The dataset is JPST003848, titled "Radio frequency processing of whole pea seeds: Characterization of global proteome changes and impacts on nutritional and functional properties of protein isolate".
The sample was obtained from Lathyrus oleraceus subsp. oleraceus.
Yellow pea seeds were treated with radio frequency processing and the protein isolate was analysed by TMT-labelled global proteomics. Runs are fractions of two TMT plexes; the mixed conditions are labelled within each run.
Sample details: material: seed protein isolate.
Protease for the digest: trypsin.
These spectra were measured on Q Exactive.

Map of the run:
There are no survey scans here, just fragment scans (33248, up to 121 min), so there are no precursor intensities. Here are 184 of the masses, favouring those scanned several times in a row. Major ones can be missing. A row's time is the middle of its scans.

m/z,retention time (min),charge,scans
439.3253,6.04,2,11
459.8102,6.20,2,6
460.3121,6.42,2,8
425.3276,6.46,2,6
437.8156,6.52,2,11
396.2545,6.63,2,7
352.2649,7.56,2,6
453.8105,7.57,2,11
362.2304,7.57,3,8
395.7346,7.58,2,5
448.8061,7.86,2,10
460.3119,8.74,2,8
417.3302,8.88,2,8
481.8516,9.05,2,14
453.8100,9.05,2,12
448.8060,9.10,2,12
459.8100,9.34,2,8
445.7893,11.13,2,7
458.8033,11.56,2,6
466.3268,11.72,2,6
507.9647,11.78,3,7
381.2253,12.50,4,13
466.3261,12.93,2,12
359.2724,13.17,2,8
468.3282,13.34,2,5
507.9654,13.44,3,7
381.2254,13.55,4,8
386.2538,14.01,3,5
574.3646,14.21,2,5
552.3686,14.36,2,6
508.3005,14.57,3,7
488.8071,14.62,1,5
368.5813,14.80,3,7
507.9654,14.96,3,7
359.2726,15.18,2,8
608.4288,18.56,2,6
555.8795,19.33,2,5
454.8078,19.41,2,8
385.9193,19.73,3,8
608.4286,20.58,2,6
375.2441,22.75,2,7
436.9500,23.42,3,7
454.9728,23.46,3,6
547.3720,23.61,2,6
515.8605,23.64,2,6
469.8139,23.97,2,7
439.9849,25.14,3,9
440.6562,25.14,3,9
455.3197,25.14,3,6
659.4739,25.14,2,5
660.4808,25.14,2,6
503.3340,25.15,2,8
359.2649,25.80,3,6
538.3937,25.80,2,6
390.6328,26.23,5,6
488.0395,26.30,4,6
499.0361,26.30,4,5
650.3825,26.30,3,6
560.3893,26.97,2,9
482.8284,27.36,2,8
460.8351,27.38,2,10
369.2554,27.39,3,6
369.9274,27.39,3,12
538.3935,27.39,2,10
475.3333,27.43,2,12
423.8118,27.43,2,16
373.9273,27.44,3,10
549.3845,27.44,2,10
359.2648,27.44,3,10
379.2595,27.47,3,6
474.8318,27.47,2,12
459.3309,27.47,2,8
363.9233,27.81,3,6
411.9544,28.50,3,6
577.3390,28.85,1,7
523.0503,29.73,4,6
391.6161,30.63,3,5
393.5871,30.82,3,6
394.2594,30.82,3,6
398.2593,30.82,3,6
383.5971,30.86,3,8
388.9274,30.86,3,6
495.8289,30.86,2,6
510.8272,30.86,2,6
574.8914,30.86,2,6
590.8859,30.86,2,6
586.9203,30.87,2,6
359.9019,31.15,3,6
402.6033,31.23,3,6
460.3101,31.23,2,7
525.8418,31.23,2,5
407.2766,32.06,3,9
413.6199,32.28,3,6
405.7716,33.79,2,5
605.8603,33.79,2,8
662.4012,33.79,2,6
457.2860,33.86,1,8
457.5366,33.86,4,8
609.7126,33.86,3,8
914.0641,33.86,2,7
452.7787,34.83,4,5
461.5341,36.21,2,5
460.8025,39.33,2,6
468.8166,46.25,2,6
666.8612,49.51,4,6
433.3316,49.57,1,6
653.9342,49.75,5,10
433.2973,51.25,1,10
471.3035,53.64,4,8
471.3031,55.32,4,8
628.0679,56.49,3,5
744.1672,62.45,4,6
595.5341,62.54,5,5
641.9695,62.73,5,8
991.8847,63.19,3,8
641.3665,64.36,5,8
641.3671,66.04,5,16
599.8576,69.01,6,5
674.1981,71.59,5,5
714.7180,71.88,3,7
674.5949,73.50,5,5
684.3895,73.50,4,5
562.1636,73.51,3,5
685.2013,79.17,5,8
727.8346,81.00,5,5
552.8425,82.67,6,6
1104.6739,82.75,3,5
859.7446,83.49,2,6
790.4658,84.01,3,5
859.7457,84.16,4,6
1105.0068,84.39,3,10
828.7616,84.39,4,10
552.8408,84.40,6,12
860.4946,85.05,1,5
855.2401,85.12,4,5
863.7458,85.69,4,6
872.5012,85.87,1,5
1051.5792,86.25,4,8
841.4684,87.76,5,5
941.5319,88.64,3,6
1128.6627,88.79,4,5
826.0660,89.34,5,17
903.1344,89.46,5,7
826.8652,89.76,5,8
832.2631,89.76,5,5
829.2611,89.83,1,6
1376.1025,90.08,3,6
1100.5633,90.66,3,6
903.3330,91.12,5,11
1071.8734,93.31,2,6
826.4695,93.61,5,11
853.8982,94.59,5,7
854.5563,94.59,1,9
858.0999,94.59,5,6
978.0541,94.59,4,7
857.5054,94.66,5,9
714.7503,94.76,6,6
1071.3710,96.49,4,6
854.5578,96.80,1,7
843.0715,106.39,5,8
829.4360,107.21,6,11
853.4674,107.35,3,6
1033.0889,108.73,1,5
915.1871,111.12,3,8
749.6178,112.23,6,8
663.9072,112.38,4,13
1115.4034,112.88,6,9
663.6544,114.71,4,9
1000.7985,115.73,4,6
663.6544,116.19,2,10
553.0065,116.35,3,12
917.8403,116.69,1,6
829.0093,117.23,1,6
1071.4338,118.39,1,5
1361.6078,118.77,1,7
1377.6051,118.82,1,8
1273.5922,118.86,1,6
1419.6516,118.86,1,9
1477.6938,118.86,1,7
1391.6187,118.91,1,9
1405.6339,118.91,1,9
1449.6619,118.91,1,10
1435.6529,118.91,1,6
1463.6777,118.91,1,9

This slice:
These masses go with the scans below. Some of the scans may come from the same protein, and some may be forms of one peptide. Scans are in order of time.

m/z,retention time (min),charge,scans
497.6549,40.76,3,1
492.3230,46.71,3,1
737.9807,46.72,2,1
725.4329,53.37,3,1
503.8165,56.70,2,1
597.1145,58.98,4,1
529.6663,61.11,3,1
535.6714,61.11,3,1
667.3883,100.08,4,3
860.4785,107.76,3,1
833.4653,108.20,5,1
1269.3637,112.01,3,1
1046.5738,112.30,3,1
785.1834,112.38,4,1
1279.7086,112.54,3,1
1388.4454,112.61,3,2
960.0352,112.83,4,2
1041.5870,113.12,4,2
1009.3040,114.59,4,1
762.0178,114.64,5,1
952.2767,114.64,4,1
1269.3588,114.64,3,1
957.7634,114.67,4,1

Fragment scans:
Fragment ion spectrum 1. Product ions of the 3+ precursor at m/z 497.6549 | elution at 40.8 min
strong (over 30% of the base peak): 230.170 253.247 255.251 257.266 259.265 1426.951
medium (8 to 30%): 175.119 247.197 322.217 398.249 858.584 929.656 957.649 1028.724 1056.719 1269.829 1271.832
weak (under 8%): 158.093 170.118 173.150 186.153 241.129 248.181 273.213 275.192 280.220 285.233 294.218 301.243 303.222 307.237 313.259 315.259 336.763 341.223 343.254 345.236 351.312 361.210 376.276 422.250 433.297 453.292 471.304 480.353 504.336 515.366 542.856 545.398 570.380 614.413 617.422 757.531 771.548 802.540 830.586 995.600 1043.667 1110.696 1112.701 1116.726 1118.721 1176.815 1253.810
Proposed peptides:
#1 (tmt)-IK(tmt)GTVVLM(ox)R (prob. 0.90)
Matched peaks: 175.119: y1; 343.254: b1; 757.531: b3; 858.584: b4; 957.649: b5; 1056.719: b6; 158.093: y1-NH3; 315.259: a1; 830.586: a4; 929.656: a5; 1028.724: a6; 230.170: intact tag

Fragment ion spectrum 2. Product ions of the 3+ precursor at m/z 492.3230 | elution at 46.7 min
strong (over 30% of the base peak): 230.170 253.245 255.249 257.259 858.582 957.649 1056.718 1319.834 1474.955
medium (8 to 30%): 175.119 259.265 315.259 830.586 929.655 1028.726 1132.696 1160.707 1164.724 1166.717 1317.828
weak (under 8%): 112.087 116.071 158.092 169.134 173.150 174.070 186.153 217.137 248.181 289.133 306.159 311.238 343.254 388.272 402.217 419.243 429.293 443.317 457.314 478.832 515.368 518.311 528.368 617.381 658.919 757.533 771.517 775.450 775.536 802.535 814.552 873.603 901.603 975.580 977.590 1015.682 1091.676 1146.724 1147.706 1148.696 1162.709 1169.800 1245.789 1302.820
Relative to scan 1, the neutral mass is about 16.00 Da lighter. The peaks in common include scan 1's b1, b3, b4, b5, b6 and y1.
Proposed peptides:
#1 (tmt)-IK(tmt)GTVVLMR (prob. 0.99)
Matched peaks: 175.119: y1; 306.159: y2; 419.243: y3; 518.311: y4; 617.381: y5; 775.450: y7; 1132.696: y8; 343.254: b1; 757.533: b3; 858.582: b4; 957.649: b5; 1056.718: b6; 1169.800: b7; 158.092: y1-NH3; 289.133: y2-NH3; 402.217: y3-NH3; 315.259: a1; 830.586: a4; 929.655: a5; 1028.726: a6; 1474.955: precursor; 112.087: immonium R-NH3; 230.170: intact tag

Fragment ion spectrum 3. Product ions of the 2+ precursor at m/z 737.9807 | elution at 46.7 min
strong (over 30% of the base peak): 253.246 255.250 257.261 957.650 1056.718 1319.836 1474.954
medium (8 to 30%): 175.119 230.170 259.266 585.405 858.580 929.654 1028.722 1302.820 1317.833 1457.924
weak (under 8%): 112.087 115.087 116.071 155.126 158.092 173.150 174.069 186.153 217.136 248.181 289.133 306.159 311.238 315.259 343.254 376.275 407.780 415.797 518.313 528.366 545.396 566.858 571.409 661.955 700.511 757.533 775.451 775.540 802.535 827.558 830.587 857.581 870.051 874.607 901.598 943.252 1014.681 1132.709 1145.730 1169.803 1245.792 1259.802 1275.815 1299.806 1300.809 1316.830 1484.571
Same neutral mass as scan 2, at another charge and at about the same time. Shared peaks include scan 2's b5, b6, b7, y1, y2, y4, y7 and y8.
Proposed peptides:
#1 (tmt)-IK(tmt)GTVVLMR (prob. 0.99)
Matched peaks: 175.119: y1; 306.159: y2; 518.313: y4; 775.451: y7; 1132.709: y8; 566.858: y8 2+; 343.254: b1; 700.511: b2; 757.533: b3; 858.580: b4; 957.650: b5; 1056.718: b6; 1169.803: b7; 585.405: b7 2+; 158.092: y1-NH3; 289.133: y2-NH3; 315.259: a1; 830.587: a4; 929.654: a5; 1028.722: a6; 1474.954: precursor; 112.087: immonium R-NH3; 230.170: intact tag

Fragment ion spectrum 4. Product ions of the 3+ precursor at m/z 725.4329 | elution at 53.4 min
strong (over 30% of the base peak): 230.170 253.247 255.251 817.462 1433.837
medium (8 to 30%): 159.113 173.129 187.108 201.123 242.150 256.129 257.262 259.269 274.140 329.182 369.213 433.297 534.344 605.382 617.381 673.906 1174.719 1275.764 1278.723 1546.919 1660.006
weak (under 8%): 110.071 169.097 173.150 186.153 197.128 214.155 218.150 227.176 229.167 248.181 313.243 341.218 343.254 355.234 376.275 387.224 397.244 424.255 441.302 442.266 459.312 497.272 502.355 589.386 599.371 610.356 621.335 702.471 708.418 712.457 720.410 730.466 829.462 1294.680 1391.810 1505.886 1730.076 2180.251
Proposed peptides:
#1 SVSLQLISATK(tmt)PDATGK(tmt) (prob. 0.99)
Matched peaks: 376.275: y1; 433.297: y2; 534.344: y3; 605.382: y4; 720.410: y5; 817.462: y6; 1174.719: y7; 1275.764: y8; 673.906: y9 2+; 1433.837: y10; 1546.919: y11; 1660.006: y12; 187.108: b2; 274.140: b3; 387.224: b4; 708.418: y10-H2O 2+; 169.097: b2-H2O; 256.129: b3-H2O; 369.213: b4-H2O; 497.272: b5-H2O; 610.356: b6-H2O; 159.113: a2; 173.129: SL-CO internal; 201.123: SL internal; 214.155: LQ-CO internal; 227.176: LI internal; 242.150: LQ internal; 329.182: SLQ internal; 355.234: LQL internal; 441.302: TK(tmt)-H2O internal; 442.266: SLQL internal; 459.312: TK(tmt) internal; 617.381: SATK(tmt) internal; 230.170: intact tag

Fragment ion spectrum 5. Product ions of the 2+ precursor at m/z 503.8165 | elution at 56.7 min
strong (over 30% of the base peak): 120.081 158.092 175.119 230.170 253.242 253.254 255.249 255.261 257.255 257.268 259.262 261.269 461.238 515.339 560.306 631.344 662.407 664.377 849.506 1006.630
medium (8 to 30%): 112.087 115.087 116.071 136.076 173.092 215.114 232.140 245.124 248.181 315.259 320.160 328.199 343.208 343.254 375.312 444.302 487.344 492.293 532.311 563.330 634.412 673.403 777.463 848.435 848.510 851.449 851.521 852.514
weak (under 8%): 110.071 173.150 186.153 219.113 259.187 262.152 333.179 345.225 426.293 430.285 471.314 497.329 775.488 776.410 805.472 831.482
Proposed peptides:
#1 (tmt)-LTAFLGR (prob. 0.99)
Matched peaks: 175.119: y1; 232.140: y2; 345.225: y3; 492.293: y4; 563.330: y5; 664.377: y6; 343.254: b1; 444.302: b2; 515.339: b3; 662.407: b4; 775.488: b5; 158.092: y1-NH3; 215.114: y2-NH3; 328.199: y3-NH3; 426.293: b2-H2O; 497.329: b3-H2O; 315.259: a1; 487.344: a3; 634.412: a4; 1006.630: precursor; 320.160: TAF internal; 112.087: immonium R-NH3; 120.081: immonium F; 230.170: intact tag

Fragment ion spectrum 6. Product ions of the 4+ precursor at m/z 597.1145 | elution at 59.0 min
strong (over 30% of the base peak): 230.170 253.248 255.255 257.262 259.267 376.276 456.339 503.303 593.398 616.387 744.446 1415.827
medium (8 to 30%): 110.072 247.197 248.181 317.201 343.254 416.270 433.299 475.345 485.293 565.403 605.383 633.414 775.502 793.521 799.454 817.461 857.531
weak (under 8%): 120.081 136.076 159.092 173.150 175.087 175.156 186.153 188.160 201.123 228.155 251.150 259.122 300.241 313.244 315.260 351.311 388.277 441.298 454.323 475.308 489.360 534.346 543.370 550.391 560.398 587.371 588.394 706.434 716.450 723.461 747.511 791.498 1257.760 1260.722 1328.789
Relative to scan 4, this peptide measures about 211.15 Da heavier. The peaks in common include scan 4's y1, y2, y3, y4 and y6.
Proposed peptides:
#1 (tmt)-SVSLQLISAT(-h2o)K(tmt)PDATGK(tmt) (prob. 0.60)
#2 (tmt)-SVSLQLIS(-h2o)ATK(tmt)PDATGK(tmt) (prob. 0.20)
#3 (tmt)-SVSLQLISATK(tmt)PD(-h2o)ATGK(tmt) (prob. 0.10)
Too few site-determining ions to place the modification firmly.
Matched peaks (best match): 376.276: y1; 433.299: y2; 534.346: y3; 605.383: y4; 817.461: y6; 1257.760: y8; 1328.789: y9; 1415.827: y10; 317.201: b1; 416.270: b2; 503.303: b3; 616.387: b4; 744.446: b5; 857.531: b6; 587.371: y4-H2O; 799.454: y6-H2O; 485.293: b3-H2O; 388.277: a2; 475.308: a3; 588.394: a4; 716.450: a5; 230.170: intact tag

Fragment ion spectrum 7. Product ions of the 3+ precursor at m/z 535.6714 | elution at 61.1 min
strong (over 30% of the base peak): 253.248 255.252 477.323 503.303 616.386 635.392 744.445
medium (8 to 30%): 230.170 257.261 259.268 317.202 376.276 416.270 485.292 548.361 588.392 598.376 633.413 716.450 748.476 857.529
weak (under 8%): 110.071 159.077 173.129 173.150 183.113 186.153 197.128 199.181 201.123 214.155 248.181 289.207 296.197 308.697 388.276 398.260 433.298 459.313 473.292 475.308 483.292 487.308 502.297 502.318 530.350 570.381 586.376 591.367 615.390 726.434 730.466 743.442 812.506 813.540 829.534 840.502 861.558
Proposed peptides:
#1 (tmt)-SVSLQLISATK(tmt) (prob. 0.99)
Matched peaks: 376.276: y1; 477.323: y2; 548.361: y3; 635.392: y4; 748.476: y5; 861.558: y6; 317.202: b1; 416.270: b2; 503.303: b3; 616.386: b4; 744.445: b5; 857.529: b6; 459.313: y2-H2O; 530.350: y3-H2O; 730.466: y5-H2O; 398.260: b2-H2O; 485.292: b3-H2O; 598.376: b4-H2O; 726.434: b5-H2O; 840.502: b6-NH3; 289.207: a1; 388.276: a2; 475.308: a3; 588.392: a4; 716.450: a5; 829.534: a6; 159.077: SA internal; 173.129: SL-CO internal; 183.113: SL-H2O internal; 201.123: SL internal; 230.170: intact tag

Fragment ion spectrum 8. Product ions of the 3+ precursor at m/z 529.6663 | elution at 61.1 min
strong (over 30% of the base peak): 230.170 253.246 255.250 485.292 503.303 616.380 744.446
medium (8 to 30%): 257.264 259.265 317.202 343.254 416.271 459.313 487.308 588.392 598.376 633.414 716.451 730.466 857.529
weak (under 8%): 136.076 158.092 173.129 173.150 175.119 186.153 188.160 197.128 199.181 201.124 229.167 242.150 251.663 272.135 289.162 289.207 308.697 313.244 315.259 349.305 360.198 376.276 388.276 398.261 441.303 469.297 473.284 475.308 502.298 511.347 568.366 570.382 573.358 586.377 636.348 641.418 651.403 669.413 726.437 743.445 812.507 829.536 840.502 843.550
Relative to scan 7, the neutral mass is about 18.02 Da lighter. Shared peaks include that scan's b1, b2, b3, b5, b6 and y1. Moved by the same mass: scan 7's y2 to 459.313, y5 to 730.466, y6 to 843.550.
Proposed peptides:
#1 (tmt)-SVSLQLISAT(-h2o)K(tmt) (prob. 0.90)
Matched peaks: 376.276: y1; 459.313: y2; 730.466: y5; 843.550: y6; 317.202: b1; 416.271: b2; 503.303: b3; 744.446: b5; 857.529: b6; 441.303: y2-H2O; 398.261: b2-H2O; 485.292: b3-H2O; 598.376: b4-H2O; 726.437: b5-H2O; 840.502: b6-NH3; 289.207: a1; 388.276: a2; 475.308: a3; 716.451: a5; 829.536: a6; 173.129: SL-CO internal; 201.124: SL internal; 242.150: LQ internal; 230.170: intact tag

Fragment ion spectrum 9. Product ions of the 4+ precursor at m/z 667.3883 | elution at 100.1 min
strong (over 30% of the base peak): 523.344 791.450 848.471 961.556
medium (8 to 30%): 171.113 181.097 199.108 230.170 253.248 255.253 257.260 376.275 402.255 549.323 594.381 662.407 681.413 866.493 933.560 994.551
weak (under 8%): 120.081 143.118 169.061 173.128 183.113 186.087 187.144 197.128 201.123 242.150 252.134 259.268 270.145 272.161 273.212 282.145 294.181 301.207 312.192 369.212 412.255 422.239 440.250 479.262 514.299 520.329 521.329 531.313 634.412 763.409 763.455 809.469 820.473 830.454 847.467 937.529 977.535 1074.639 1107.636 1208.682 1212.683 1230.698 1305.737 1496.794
Proposed peptides:
#1 (tmt)-ATFLEGIISSLPTLGAGQSAFK(tmt) (prob. 0.99)
Matched peaks: 376.275: y1; 523.344: y2; 594.381: y3; 681.413: y4; 809.469: y5; 866.493: y6; 937.529: y7; 994.551: y8; 1107.636: y9; 1208.682: y10; 1305.737: y11; 301.207: b1; 402.255: b2; 549.323: b3; 662.407: b4; 791.450: b5; 848.471: b6; 961.556: b7; 1074.639: b8; 531.313: b3-H2O; 830.454: b6-H2O; 1230.698: b10-H2O; 273.212: a1; 521.329: a3; 634.412: a4; 763.455: a5; 820.473: a6; 933.560: a7; 143.118: GI-CO internal; 171.113: GI internal; 173.128: IS-CO internal; 181.097: PT-H2O internal; 183.113: IS-H2O internal; 186.087: GQ internal; 199.108: PT internal; 201.123: IS internal; 242.150: LGA internal; 272.161: TLG internal; 294.181: LPT-H2O internal; 312.192: LPT internal; 369.212: PTLG internal; 440.250: PTLGA internal; 120.081: immonium F; 230.170: intact tag

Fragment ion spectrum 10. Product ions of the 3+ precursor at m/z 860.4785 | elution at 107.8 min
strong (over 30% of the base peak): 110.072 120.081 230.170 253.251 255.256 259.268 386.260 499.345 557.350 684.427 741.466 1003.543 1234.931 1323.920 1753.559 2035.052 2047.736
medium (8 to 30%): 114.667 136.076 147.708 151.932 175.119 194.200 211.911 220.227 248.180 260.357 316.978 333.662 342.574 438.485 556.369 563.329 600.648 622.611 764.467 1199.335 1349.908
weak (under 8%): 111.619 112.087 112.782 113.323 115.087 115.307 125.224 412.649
Proposed peptides:
#1 (tmt)-GVIGQGFDILGSTVDNLTAFLGR (prob. 0.90)
Matched peaks: 175.119: y1; 563.329: y5; 386.260: b2; 499.345: b3; 556.369: b4; 684.427: b5; 1003.543: b8; 112.087: immonium R-NH3; 120.081: immonium F; 230.170: intact tag

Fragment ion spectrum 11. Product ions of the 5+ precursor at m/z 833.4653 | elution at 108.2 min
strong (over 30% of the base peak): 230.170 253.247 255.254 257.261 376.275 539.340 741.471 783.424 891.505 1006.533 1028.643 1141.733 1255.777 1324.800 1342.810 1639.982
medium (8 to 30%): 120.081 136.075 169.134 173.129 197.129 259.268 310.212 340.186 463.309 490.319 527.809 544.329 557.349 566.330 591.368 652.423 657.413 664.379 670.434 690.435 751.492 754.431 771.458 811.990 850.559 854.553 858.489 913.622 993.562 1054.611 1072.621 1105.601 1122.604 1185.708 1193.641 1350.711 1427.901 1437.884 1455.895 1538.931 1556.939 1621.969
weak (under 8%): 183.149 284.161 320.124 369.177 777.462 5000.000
Proposed peptides:
#1 (tmt)-K(tmt)NVLDINSLTTVGGVIGQGFDILGSTVDNLTAFLGR (prob. 0.90)
Matched peaks: 664.379: y6; 777.462: y7; 891.505: y8; 1006.533: y9; 1105.601: y10; 1350.711: y13; 913.622: b4; 1028.643: b5; 1141.733: b6; 1255.777: b7; 1342.810: b8; 1455.895: b9; 1556.939: b10; 1324.800: b8-H2O; 1437.884: b9-H2O; 1538.931: b10-H2O; 1639.982: b11-H2O; 1427.901: a9; 320.124: GFD internal; 120.081: immonium F; 230.170: intact tag
Another precursor seems to contribute: (tmt)-YVYQPIEALYLLLVTNK(tmt)/3 at m/z 833.50, with 376.275: y1; 490.319: y2; 591.368: y3; 690.435: y4; 783.424: b4; 993.562: b6; 1122.604: b7; 1193.641: b8

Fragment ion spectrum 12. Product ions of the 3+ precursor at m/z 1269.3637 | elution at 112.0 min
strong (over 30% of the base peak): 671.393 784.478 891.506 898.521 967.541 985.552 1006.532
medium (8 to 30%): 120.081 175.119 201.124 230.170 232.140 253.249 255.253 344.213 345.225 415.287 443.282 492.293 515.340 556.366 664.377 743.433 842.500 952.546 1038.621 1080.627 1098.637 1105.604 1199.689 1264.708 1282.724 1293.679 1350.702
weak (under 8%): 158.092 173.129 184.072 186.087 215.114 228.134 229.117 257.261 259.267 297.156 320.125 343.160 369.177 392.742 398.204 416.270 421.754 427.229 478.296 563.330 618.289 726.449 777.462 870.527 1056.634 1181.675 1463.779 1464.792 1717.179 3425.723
Relative to scan 11, this peptide measures about 357.22 Da lighter. The peaks in common include that scan's y6, y7, y8, y9, y10 and y13.
Proposed peptides:
#1 (tmt)-NVLDINSLTTVGGVIGQGFDILGSTVDNLTAFLGR (prob. 0.99)
Matched peaks: 175.119: y1; 232.140: y2; 345.225: y3; 492.293: y4; 563.330: y5; 664.377: y6; 777.462: y7; 891.506: y8; 1006.532: y9; 1105.604: y10; 1293.679: y12; 1350.702: y13; 1463.779: y14; 344.213: b1; 443.282: b2; 556.366: b3; 671.393: b4; 784.478: b5; 898.521: b6; 985.552: b7; 1098.637: b8; 1199.689: b9; 158.092: y1-NH3; 215.114: y2-NH3; 967.541: b7-H2O; 1080.627: b8-H2O; 1181.675: b9-H2O; 1282.724: b10-H2O; 415.287: a2; 870.527: a6; 173.129: SL-CO internal; 186.087: GQ internal; 201.124: SL internal; 228.134: IN internal; 229.117: LD internal; 320.125: GFD internal; 343.160: DIN internal; 120.081: immonium F; 230.170: intact tag; 1464.792: y14 iso1

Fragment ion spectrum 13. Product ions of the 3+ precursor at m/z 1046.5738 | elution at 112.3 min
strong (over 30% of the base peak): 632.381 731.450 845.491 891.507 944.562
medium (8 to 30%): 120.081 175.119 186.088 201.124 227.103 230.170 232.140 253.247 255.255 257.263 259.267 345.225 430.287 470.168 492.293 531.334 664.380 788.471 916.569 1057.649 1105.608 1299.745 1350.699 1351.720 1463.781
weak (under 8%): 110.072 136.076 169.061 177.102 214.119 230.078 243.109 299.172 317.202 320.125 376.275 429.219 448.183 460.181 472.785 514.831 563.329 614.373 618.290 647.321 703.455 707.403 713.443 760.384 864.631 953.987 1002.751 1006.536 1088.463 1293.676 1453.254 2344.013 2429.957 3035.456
Relative to scan 10, this peptide measures about 558.29 Da heavier. The peaks in common include scan 10's y1 and y5. Shifted by that mass: scan 10's b2 to 944.562 (b8 here), b3 to 1057.649 (b9 here).
Proposed peptides:
#1 (tmt)-SLTTVGGVIGQGFDILGSTVDNLTAFLGR (prob. 0.99)
Matched peaks: 175.119: y1; 232.140: y2; 345.225: y3; 492.293: y4; 563.329: y5; 664.380: y6; 891.507: y8; 1006.536: y9; 1105.608: y10; 1293.676: y12; 1350.699: y13; 1463.781: y14; 317.202: b1; 430.287: b2; 531.334: b3; 632.381: b4; 731.450: b5; 788.471: b6; 845.491: b7; 944.562: b8; 1057.649: b9; 1299.745: b12; 614.373: b4-H2O; 713.443: b5-H2O; 703.455: a5; 916.569: a8; 186.088: GQ internal; 201.124: TV internal; 214.119: VGG internal; 230.078: DN internal; 243.109: GQG internal; 299.172: IGQ internal; 320.125: GFD internal; 448.183: QGFD internal; 120.081: immonium F; 230.170: intact tag

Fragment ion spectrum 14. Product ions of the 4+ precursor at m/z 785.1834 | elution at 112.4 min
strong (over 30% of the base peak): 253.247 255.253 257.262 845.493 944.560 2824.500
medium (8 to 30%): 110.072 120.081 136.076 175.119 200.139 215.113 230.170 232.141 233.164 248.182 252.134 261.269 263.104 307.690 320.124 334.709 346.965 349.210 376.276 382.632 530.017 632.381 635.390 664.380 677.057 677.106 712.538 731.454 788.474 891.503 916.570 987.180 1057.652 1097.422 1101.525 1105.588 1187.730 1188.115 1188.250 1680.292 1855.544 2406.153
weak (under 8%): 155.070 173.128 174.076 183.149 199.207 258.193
Same neutral mass as scan 13, in a different charge state and at about the same time. Recurring here: scan 13's b7, b8, b9, y1, y2, y6, y8 and y10.
Proposed peptides:
#1 (tmt)-SLTTVGGVIGQGFDILGSTVDNLTAFLGR (prob. 0.90)
Matched peaks: 175.119: y1; 232.141: y2; 664.380: y6; 891.503: y8; 1105.588: y10; 632.381: b4; 731.454: b5; 788.474: b6; 845.493: b7; 944.560: b8; 1057.652: b9; 215.113: y2-NH3; 916.570: a8; 320.124: GFD internal; 120.081: immonium F; 230.170: intact tag

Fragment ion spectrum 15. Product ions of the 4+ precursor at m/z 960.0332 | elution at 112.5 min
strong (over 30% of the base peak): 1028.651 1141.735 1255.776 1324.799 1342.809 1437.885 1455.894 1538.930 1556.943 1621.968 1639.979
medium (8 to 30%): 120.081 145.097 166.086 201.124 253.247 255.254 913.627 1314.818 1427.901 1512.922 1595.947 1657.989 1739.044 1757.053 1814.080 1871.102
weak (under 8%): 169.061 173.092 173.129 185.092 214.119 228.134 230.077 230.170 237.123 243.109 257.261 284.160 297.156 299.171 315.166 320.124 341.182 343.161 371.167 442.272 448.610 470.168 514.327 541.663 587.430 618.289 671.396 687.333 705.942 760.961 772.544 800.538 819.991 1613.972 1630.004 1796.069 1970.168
Relative to scan 11, this peptide measures about 326.19 Da lighter. Recurring here: that scan's b4, b5, b6, b7, b8, b9 and b10.
Proposed peptides:
#1 (tmt)-K(tmt)NVLDINSLTTVGGVIGQGFDILGSTVDNLTAF (prob. 0.99)
Matched peaks: 166.086: y1; 237.123: y2; 587.430: b1; 800.538: b3; 913.627: b4; 1028.651: b5; 1141.735: b6; 1255.776: b7; 1342.809: b8; 1455.894: b9; 1556.943: b10; 1657.989: b11; 1757.053: b12; 1814.080: b13; 1871.102: b14; 1970.168: b15; 1324.799: b8-H2O; 1437.885: b9-H2O; 1538.930: b10-H2O; 1639.979: b11-H2O; 1739.044: b12-H2O; 1796.069: b13-H2O; 772.544: a3; 1314.818: a8; 1427.901: a9; 1630.004: a11; 145.097: TA-CO internal; 173.092: TA internal; 173.129: SL-CO internal; 201.124: SL internal; 214.119: NV internal; 228.134: IN internal; 230.077: DN internal; 243.109: GQG internal; 297.156: INS-H2O internal; 299.171: IGQ internal; 315.166: INS internal; 320.124: GFD internal; 343.161: DIN internal; 120.081: immonium F; 230.170: intact tag

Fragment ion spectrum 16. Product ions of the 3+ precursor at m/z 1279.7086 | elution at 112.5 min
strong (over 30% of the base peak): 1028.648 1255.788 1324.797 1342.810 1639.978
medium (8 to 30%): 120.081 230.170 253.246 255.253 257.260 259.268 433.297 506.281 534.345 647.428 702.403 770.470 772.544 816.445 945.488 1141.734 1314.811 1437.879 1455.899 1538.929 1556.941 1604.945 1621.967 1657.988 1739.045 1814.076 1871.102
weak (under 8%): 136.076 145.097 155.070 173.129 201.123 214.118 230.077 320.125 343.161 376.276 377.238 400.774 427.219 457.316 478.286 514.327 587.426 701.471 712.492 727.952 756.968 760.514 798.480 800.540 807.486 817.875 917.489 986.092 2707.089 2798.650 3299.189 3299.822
Same neutral mass as scan 15, in a different charge state and at about the same time. Shared peaks include that scan's b6, b7, b8, b9, b10, b11, b13 and b14.
Proposed peptides:
#1 (tmt)-K(tmt)NVLDINSLTTVGGVIGQGFDILGSTVDNLTAF (prob. 0.90)
Matched peaks: 587.426: b1; 701.471: b2; 800.540: b3; 400.774: b3 2+; 457.316: b4 2+; 1028.648: b5; 1141.734: b6; 1255.788: b7; 1342.810: b8; 1455.899: b9; 1556.941: b10; 1657.988: b11; 1814.076: b13; 1871.102: b14; 1324.797: b8-H2O; 1437.879: b9-H2O; 1538.929: b10-H2O; 1639.978: b11-H2O; 1739.045: b12-H2O; 772.544: a3; 1314.811: a8; 173.129: SL-CO internal; 201.123: SL internal; 214.118: NV internal; 230.077: DN internal; 320.125: GFD internal; 343.161: DIN internal; 120.081: immonium F; 230.170: intact tag

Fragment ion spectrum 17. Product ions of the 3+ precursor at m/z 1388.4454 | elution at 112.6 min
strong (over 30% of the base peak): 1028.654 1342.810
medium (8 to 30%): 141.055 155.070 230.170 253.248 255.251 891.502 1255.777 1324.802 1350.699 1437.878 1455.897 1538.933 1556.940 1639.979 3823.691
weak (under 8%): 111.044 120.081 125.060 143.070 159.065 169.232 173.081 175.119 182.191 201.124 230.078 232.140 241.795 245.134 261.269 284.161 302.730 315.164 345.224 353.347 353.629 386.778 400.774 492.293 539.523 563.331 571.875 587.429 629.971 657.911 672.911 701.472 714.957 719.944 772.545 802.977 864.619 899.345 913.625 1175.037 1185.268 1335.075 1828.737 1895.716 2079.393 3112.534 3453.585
The same neutral mass as scan 11, in a different charge state, but 4 min later. Recurring here: scan 11's b4, b5, b7, b8, b9, b10, y8 and y13.
Proposed peptides:
#1 (tmt)-K(tmt)NVLDINSLTTVGGVIGQGFDILGSTVDNLTAFLGR (prob. 0.90)
Matched peaks: 175.119: y1; 232.140: y2; 345.224: y3; 492.293: y4; 563.331: y5; 891.502: y8; 1350.699: y13; 587.429: b1; 701.472: b2; 400.774: b3 2+; 913.625: b4; 1028.654: b5; 1255.777: b7; 1342.810: b8; 1455.897: b9; 1556.940: b10; 1324.802: b8-H2O; 1437.878: b9-H2O; 719.944: b9-NH3 2+; 1538.933: b10-H2O; 1639.979: b11-H2O; 772.545: a3; 201.124: SL internal; 230.078: DN internal; 315.164: INS internal; 120.081: immonium F; 230.170: intact tag

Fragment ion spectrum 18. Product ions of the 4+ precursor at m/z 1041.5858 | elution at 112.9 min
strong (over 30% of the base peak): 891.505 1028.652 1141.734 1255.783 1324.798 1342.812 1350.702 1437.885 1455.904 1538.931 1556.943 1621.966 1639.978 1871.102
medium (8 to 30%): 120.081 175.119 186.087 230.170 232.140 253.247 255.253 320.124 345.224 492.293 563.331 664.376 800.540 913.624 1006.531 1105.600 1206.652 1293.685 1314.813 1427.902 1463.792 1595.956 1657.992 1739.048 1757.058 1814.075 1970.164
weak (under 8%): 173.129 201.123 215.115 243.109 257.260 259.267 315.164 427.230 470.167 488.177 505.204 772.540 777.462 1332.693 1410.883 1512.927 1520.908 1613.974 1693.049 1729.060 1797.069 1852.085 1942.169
The same neutral mass as scan 17, at another charge and at about the same time. Shared peaks include scan 17's b10, y1, y2, y3, y4, y5, y8 and y13.
Proposed peptides:
#1 (tmt)-K(tmt)NVLDINSLTTVGGVIGQGFDILGSTVDNLTAFLGR (prob. 0.99)
Matched peaks: 175.119: y1; 232.140: y2; 345.224: y3; 492.293: y4; 563.331: y5; 664.376: y6; 777.462: y7; 891.505: y8; 1006.531: y9; 1105.600: y10; 1206.652: y11; 1293.685: y12; 1350.702: y13; 1463.792: y14; 800.540: b3; 913.624: b4; 1028.652: b5; 1141.734: b6; 1255.783: b7; 1342.812: b8; 1455.904: b9; 1556.943: b10; 1657.992: b11; 1757.058: b12; 1814.075: b13; 1871.102: b14; 1970.164: b15; 215.115: y2-NH3; 1332.693: y13-H2O; 1324.798: b8-H2O; 1437.885: b9-H2O; 1538.931: b10-H2O; 1639.978: b11-H2O; 1739.048: b12-H2O; 1797.069: b13-NH3; 772.540: a3; 1314.813: a8; 1427.902: a9; 1729.060: a12; 1942.169: a15; 173.129: SL-CO internal; 186.087: GQ internal; 201.123: SL internal; 243.109: GQG internal; 315.164: INS internal; 320.124: GFD internal; 120.081: immonium F; 230.170: intact tag

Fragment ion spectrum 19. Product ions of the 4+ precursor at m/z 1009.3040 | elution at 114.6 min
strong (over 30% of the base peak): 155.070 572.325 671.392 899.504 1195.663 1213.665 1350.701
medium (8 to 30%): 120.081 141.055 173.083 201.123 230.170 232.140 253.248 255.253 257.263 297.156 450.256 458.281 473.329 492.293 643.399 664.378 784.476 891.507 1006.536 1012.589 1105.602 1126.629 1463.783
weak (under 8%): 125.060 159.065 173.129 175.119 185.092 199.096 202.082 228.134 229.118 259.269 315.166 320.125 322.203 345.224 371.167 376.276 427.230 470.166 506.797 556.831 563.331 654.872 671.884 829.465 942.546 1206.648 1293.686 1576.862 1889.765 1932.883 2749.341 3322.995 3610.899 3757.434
Against scan 11, the neutral mass is about 129.10 Da lighter. Recurring here: scan 11's y6, y8, y9, y10 and y13.
Proposed peptides:
#1 (tmt)-K(succ)NVLDINSLTTVGGVIGQGFDILGSTVDNLTAFLGR (prob. 0.90)
Matched peaks: 175.119: y1; 232.140: y2; 345.224: y3; 492.293: y4; 563.331: y5; 664.378: y6; 891.507: y8; 1006.536: y9; 1105.602: y10; 1206.648: y11; 1293.686: y12; 1350.701: y13; 1463.783: y14; 1576.862: y15; 458.281: b1; 572.325: b2; 671.392: b3; 784.476: b4; 899.504: b5; 450.256: b5 2+; 1012.589: b6; 506.797: b6 2+; 1126.629: b7; 1213.665: b8; 1195.663: b8-H2O; 654.872: b9-H2O 2+; 643.399: a3; 173.129: SL-CO internal; 201.123: SL internal; 202.082: NS internal; 228.134: IN internal; 229.118: LD internal; 297.156: INS-H2O internal; 315.166: INS internal; 320.125: GFD internal; 120.081: immonium F; 230.170: intact tag

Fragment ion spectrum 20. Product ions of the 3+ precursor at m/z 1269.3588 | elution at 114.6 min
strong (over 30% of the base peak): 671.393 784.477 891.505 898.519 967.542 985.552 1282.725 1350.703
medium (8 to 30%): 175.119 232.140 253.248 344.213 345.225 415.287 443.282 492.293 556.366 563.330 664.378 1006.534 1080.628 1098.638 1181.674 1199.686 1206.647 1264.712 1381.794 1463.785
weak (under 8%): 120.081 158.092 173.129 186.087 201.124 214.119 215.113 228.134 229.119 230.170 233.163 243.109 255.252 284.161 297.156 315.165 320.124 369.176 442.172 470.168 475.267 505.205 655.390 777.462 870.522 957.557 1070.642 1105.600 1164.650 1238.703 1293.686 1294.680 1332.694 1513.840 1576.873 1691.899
The same precursor as scan 12, but 3 min later. Recurring here: that scan's y6, y7, y8, y9, y10, y12, y13 and y14.
Proposed peptides:
#1 (tmt)-NVLDINSLTTVGGVIGQGFDILGSTVDNLTAFLGR (prob. 0.99)
Matched peaks: 175.119: y1; 232.140: y2; 345.225: y3; 492.293: y4; 563.330: y5; 664.378: y6; 777.462: y7; 891.505: y8; 1006.534: y9; 1105.600: y10; 1206.647: y11; 1293.686: y12; 1350.703: y13; 1463.785: y14; 1576.873: y15; 1691.899: y16; 344.213: b1; 443.282: b2; 556.366: b3; 671.393: b4; 784.477: b5; 898.519: b6; 985.552: b7; 1098.638: b8; 1199.686: b9; 1513.840: b13; 158.092: y1-NH3; 215.113: y2-NH3; 475.267: y4-NH3; 1332.694: y13-H2O; 967.542: b7-H2O; 1080.628: b8-H2O; 1181.674: b9-H2O; 1282.725: b10-H2O; 1381.794: b11-H2O; 415.287: a2; 870.522: a6; 957.557: a7; 1070.642: a8; 173.129: SL-CO internal; 186.087: GQ internal; 201.124: SL internal; 214.119: VGG internal; 228.134: IN internal; 229.119: LD internal; 243.109: GQG internal; 297.156: INS-H2O internal; 315.165: INS internal; 320.124: GFD internal; 120.081: immonium F; 230.170: intact tag; 1294.680: y12 iso1

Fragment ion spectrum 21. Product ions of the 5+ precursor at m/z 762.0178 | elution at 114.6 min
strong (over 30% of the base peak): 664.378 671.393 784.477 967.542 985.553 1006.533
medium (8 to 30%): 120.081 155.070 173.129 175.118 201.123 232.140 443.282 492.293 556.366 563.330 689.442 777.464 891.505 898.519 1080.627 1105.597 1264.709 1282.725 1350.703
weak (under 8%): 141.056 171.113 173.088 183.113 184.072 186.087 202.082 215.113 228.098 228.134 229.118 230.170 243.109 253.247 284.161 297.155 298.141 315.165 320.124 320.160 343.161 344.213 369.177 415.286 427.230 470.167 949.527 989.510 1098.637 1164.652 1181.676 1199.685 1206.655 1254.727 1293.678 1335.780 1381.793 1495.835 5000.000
Same neutral mass as scan 20, at another charge and at about the same time. Recurring here: scan 20's y6, y7, y8, y9, y10, y11, y12 and y13.
Proposed peptides:
#1 (tmt)-NVLDINSLTTVGGVIGQGFDILGSTVDNLTAFLGR (prob. 0.99)
Matched peaks: 175.118: y1; 232.140: y2; 492.293: y4; 563.330: y5; 664.378: y6; 777.464: y7; 891.505: y8; 1006.533: y9; 1105.597: y10; 1206.655: y11; 1293.678: y12; 1350.703: y13; 344.213: b1; 443.282: b2; 556.366: b3; 671.393: b4; 784.477: b5; 898.519: b6; 985.553: b7; 1098.637: b8; 1199.685: b9; 215.113: y2-NH3; 989.510: y9-NH3; 967.542: b7-H2O; 1080.627: b8-H2O; 1181.676: b9-H2O; 1282.725: b10-H2O; 1381.793: b11-H2O; 1495.835: b13-H2O; 415.286: a2; 171.113: IG internal; 173.129: SL-CO internal; 183.113: SL-H2O internal; 184.072: NS-H2O internal; 186.087: GQ internal; 201.123: SL internal; 202.082: NS internal; 228.134: IN internal; 229.118: LD internal; 243.109: GQG internal; 297.155: INS-H2O internal; 315.165: INS internal; 320.124: GFD internal; 320.160: TAF internal; 343.161: DIN internal; 120.081: immonium F; 230.170: intact tag

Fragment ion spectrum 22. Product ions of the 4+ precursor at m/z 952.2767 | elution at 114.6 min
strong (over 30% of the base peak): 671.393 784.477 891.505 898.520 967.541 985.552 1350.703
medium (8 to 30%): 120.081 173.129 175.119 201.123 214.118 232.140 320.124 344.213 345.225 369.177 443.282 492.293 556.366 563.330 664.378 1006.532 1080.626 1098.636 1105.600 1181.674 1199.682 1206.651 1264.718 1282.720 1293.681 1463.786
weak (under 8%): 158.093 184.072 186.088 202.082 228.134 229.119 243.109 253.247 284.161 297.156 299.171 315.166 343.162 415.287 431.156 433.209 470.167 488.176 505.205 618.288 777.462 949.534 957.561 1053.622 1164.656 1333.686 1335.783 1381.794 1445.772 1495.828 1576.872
The same neutral mass as scan 12, in a different charge state, but 3 min later. The peaks in common include scan 12's y6, y7, y8, y9, y10, y12, y13 and y14.
Proposed peptides:
#1 (tmt)-NVLDINSLTTVGGVIGQGFDILGSTVDNLTAFLGR (prob. 0.90)
Matched peaks: 175.119: y1; 232.140: y2; 345.225: y3; 492.293: y4; 563.330: y5; 664.378: y6; 777.462: y7; 891.505: y8; 1006.532: y9; 1105.600: y10; 1206.651: y11; 1293.681: y12; 1350.703: y13; 1463.786: y14; 1576.872: y15; 344.213: b1; 443.282: b2; 556.366: b3; 671.393: b4; 784.477: b5; 898.520: b6; 985.552: b7; 1098.636: b8; 1199.682: b9; 158.093: y1-NH3; 1333.686: y13-NH3; 1445.772: y14-H2O; 967.541: b7-H2O; 1080.626: b8-H2O; 1181.674: b9-H2O; 1282.720: b10-H2O; 1381.794: b11-H2O; 1495.828: b13-H2O; 415.287: a2; 957.561: a7; 173.129: SL-CO internal; 184.072: NS-H2O internal; 186.088: GQ internal; 201.123: SL internal; 202.082: NS internal; 214.118: VGG internal; 228.134: IN internal; 229.119: LD internal; 243.109: GQG internal; 297.156: INS-H2O internal; 299.171: IGQ internal; 315.166: INS internal; 320.124: GFD internal; 343.162: DIN internal; 433.209: GFDI internal; 120.081: immonium F

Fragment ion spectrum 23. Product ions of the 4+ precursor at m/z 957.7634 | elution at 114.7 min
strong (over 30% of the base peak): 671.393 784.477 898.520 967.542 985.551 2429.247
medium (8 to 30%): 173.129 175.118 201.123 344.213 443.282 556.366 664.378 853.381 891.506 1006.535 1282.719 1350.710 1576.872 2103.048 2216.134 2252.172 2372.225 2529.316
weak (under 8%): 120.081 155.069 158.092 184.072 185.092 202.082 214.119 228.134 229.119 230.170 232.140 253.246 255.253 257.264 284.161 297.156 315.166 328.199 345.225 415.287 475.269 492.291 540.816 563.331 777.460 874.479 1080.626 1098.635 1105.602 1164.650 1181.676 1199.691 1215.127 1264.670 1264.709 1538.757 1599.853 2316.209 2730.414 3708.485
Relative to scan 22, this peptide measures about 21.95 Da heavier. Shared peaks include that scan's y5, y6, y7, y8, y9, y10, y13 and y15.
Proposed peptides:
#1 (tmt)-NVLDINSLTTVGGVIGQGFDILGSTVDNLTAFLGR and a sodium ion in place of a proton (+21.982 Da), position not fixed by the fragments (prob. 0.90)
Matched peaks: 175.118: y1; 232.140: y2; 345.225: y3; 492.291: y4; 563.331: y5; 664.378: y6; 777.460: y7; 891.506: y8; 1006.535: y9; 1105.602: y10; 1350.710: y13; 1576.872: y15; 2103.048: y20; 2216.134: y21; 2372.225: y23; 2429.247: y24; 1215.127: y24 2+; 1264.670: y25 2+; 2730.414: y27; 344.213: b1; 443.282: b2; 556.366: b3; 671.393: b4; 784.477: b5; 898.520: b6; 985.551: b7; 1098.635: b8; 1199.691: b9; 2252.172: b20; 158.092: y1-NH3; 328.199: y3-NH3; 475.269: y4-NH3; 874.479: y8-NH3; 967.542: b7-H2O; 1080.626: b8-H2O; 1181.676: b9-H2O; 1282.719: b10-H2O; 415.287: a2; 173.129: SL-CO internal; 184.072: NS-H2O internal; 201.123: SL internal; 202.082: NS internal; 214.119: VGG internal; 228.134: IN internal; 229.119: LD internal; 297.156: INS-H2O internal; 315.166: INS internal; 120.081: immonium F; 230.170: intact tag

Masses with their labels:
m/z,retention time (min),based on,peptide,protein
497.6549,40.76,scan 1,(tmt)-IK(tmt)GTVVLM(ox)R,LOX1.3
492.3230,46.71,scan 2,(tmt)-IK(tmt)GTVVLMR,LOX1.3
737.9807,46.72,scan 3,(tmt)-IK(tmt)GTVVLMR,LOX1.3
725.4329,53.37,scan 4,SVSLQLISATK(tmt)PDATGK(tmt),LOX1.3
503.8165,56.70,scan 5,(tmt)-LTAFLGR,LOX1.3 (or a close relative)
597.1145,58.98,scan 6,(tmt)-SVSLQLISAT(-h2o)K(tmt)PDATGK(tmt) (site uncertain),LOX1.3
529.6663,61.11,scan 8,(tmt)-SVSLQLISAT(-h2o)K(tmt),LOX1.3 (or a close relative)
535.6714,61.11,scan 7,(tmt)-SVSLQLISATK(tmt),LOX1.3 (or a close relative)
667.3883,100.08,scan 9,(tmt)-ATFLEGIISSLPTLGAGQSAFK(tmt),LOX1.3
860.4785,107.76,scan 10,(tmt)-GVIGQGFDILGSTVDNLTAFLGR,LOX1.3
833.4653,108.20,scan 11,(tmt)-K(tmt)NVLDINSLTTVGGVIGQGFDILGSTVDNLTAFLGR,LOX1.3
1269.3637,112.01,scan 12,(tmt)-NVLDINSLTTVGGVIGQGFDILGSTVDNLTAFLGR,LOX1.3
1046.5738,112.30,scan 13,(tmt)-SLTTVGGVIGQGFDILGSTVDNLTAFLGR,LOX1.3
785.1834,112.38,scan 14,(tmt)-SLTTVGGVIGQGFDILGSTVDNLTAFLGR,LOX1.3
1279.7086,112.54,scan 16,(tmt)-K(tmt)NVLDINSLTTVGGVIGQGFDILGSTVDNLTAF,LOX1.3
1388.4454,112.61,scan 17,(tmt)-K(tmt)NVLDINSLTTVGGVIGQGFDILGSTVDNLTAFLGR,LOX1.3
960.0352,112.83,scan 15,(tmt)-K(tmt)NVLDINSLTTVGGVIGQGFDILGSTVDNLTAF,LOX1.3
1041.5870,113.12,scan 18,(tmt)-K(tmt)NVLDINSLTTVGGVIGQGFDILGSTVDNLTAFLGR,LOX1.3
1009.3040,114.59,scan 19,(tmt)-K(succ)NVLDINSLTTVGGVIGQGFDILGSTVDNLTAFLGR,LOX1.3
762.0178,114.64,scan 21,(tmt)-NVLDINSLTTVGGVIGQGFDILGSTVDNLTAFLGR,LOX1.3
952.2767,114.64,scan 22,(tmt)-NVLDINSLTTVGGVIGQGFDILGSTVDNLTAFLGR,LOX1.3
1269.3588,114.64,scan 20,(tmt)-NVLDINSLTTVGGVIGQGFDILGSTVDNLTAFLGR,LOX1.3
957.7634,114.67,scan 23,"(tmt)-NVLDINSLTTVGGVIGQGFDILGSTVDNLTAFLGR and a sodium ion in place of a proton (+21.982 Da), position not fixed by the fragments",LOX1.3

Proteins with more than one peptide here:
- Scans 1, 2, 3, 4, 5, 6, 7, 8, 9, 10, 11, 12, 13, 14, 15, 16, 17, 18, 19, 20, 21, 22 and 23: 10 peptides of Seed linoleate 9S-lipoxygenase-3 (LOX1.3, P09918). These scans cover residues 15-76 and 82-103 of its 861 residues. 2 of the peptides could also come from a close relative.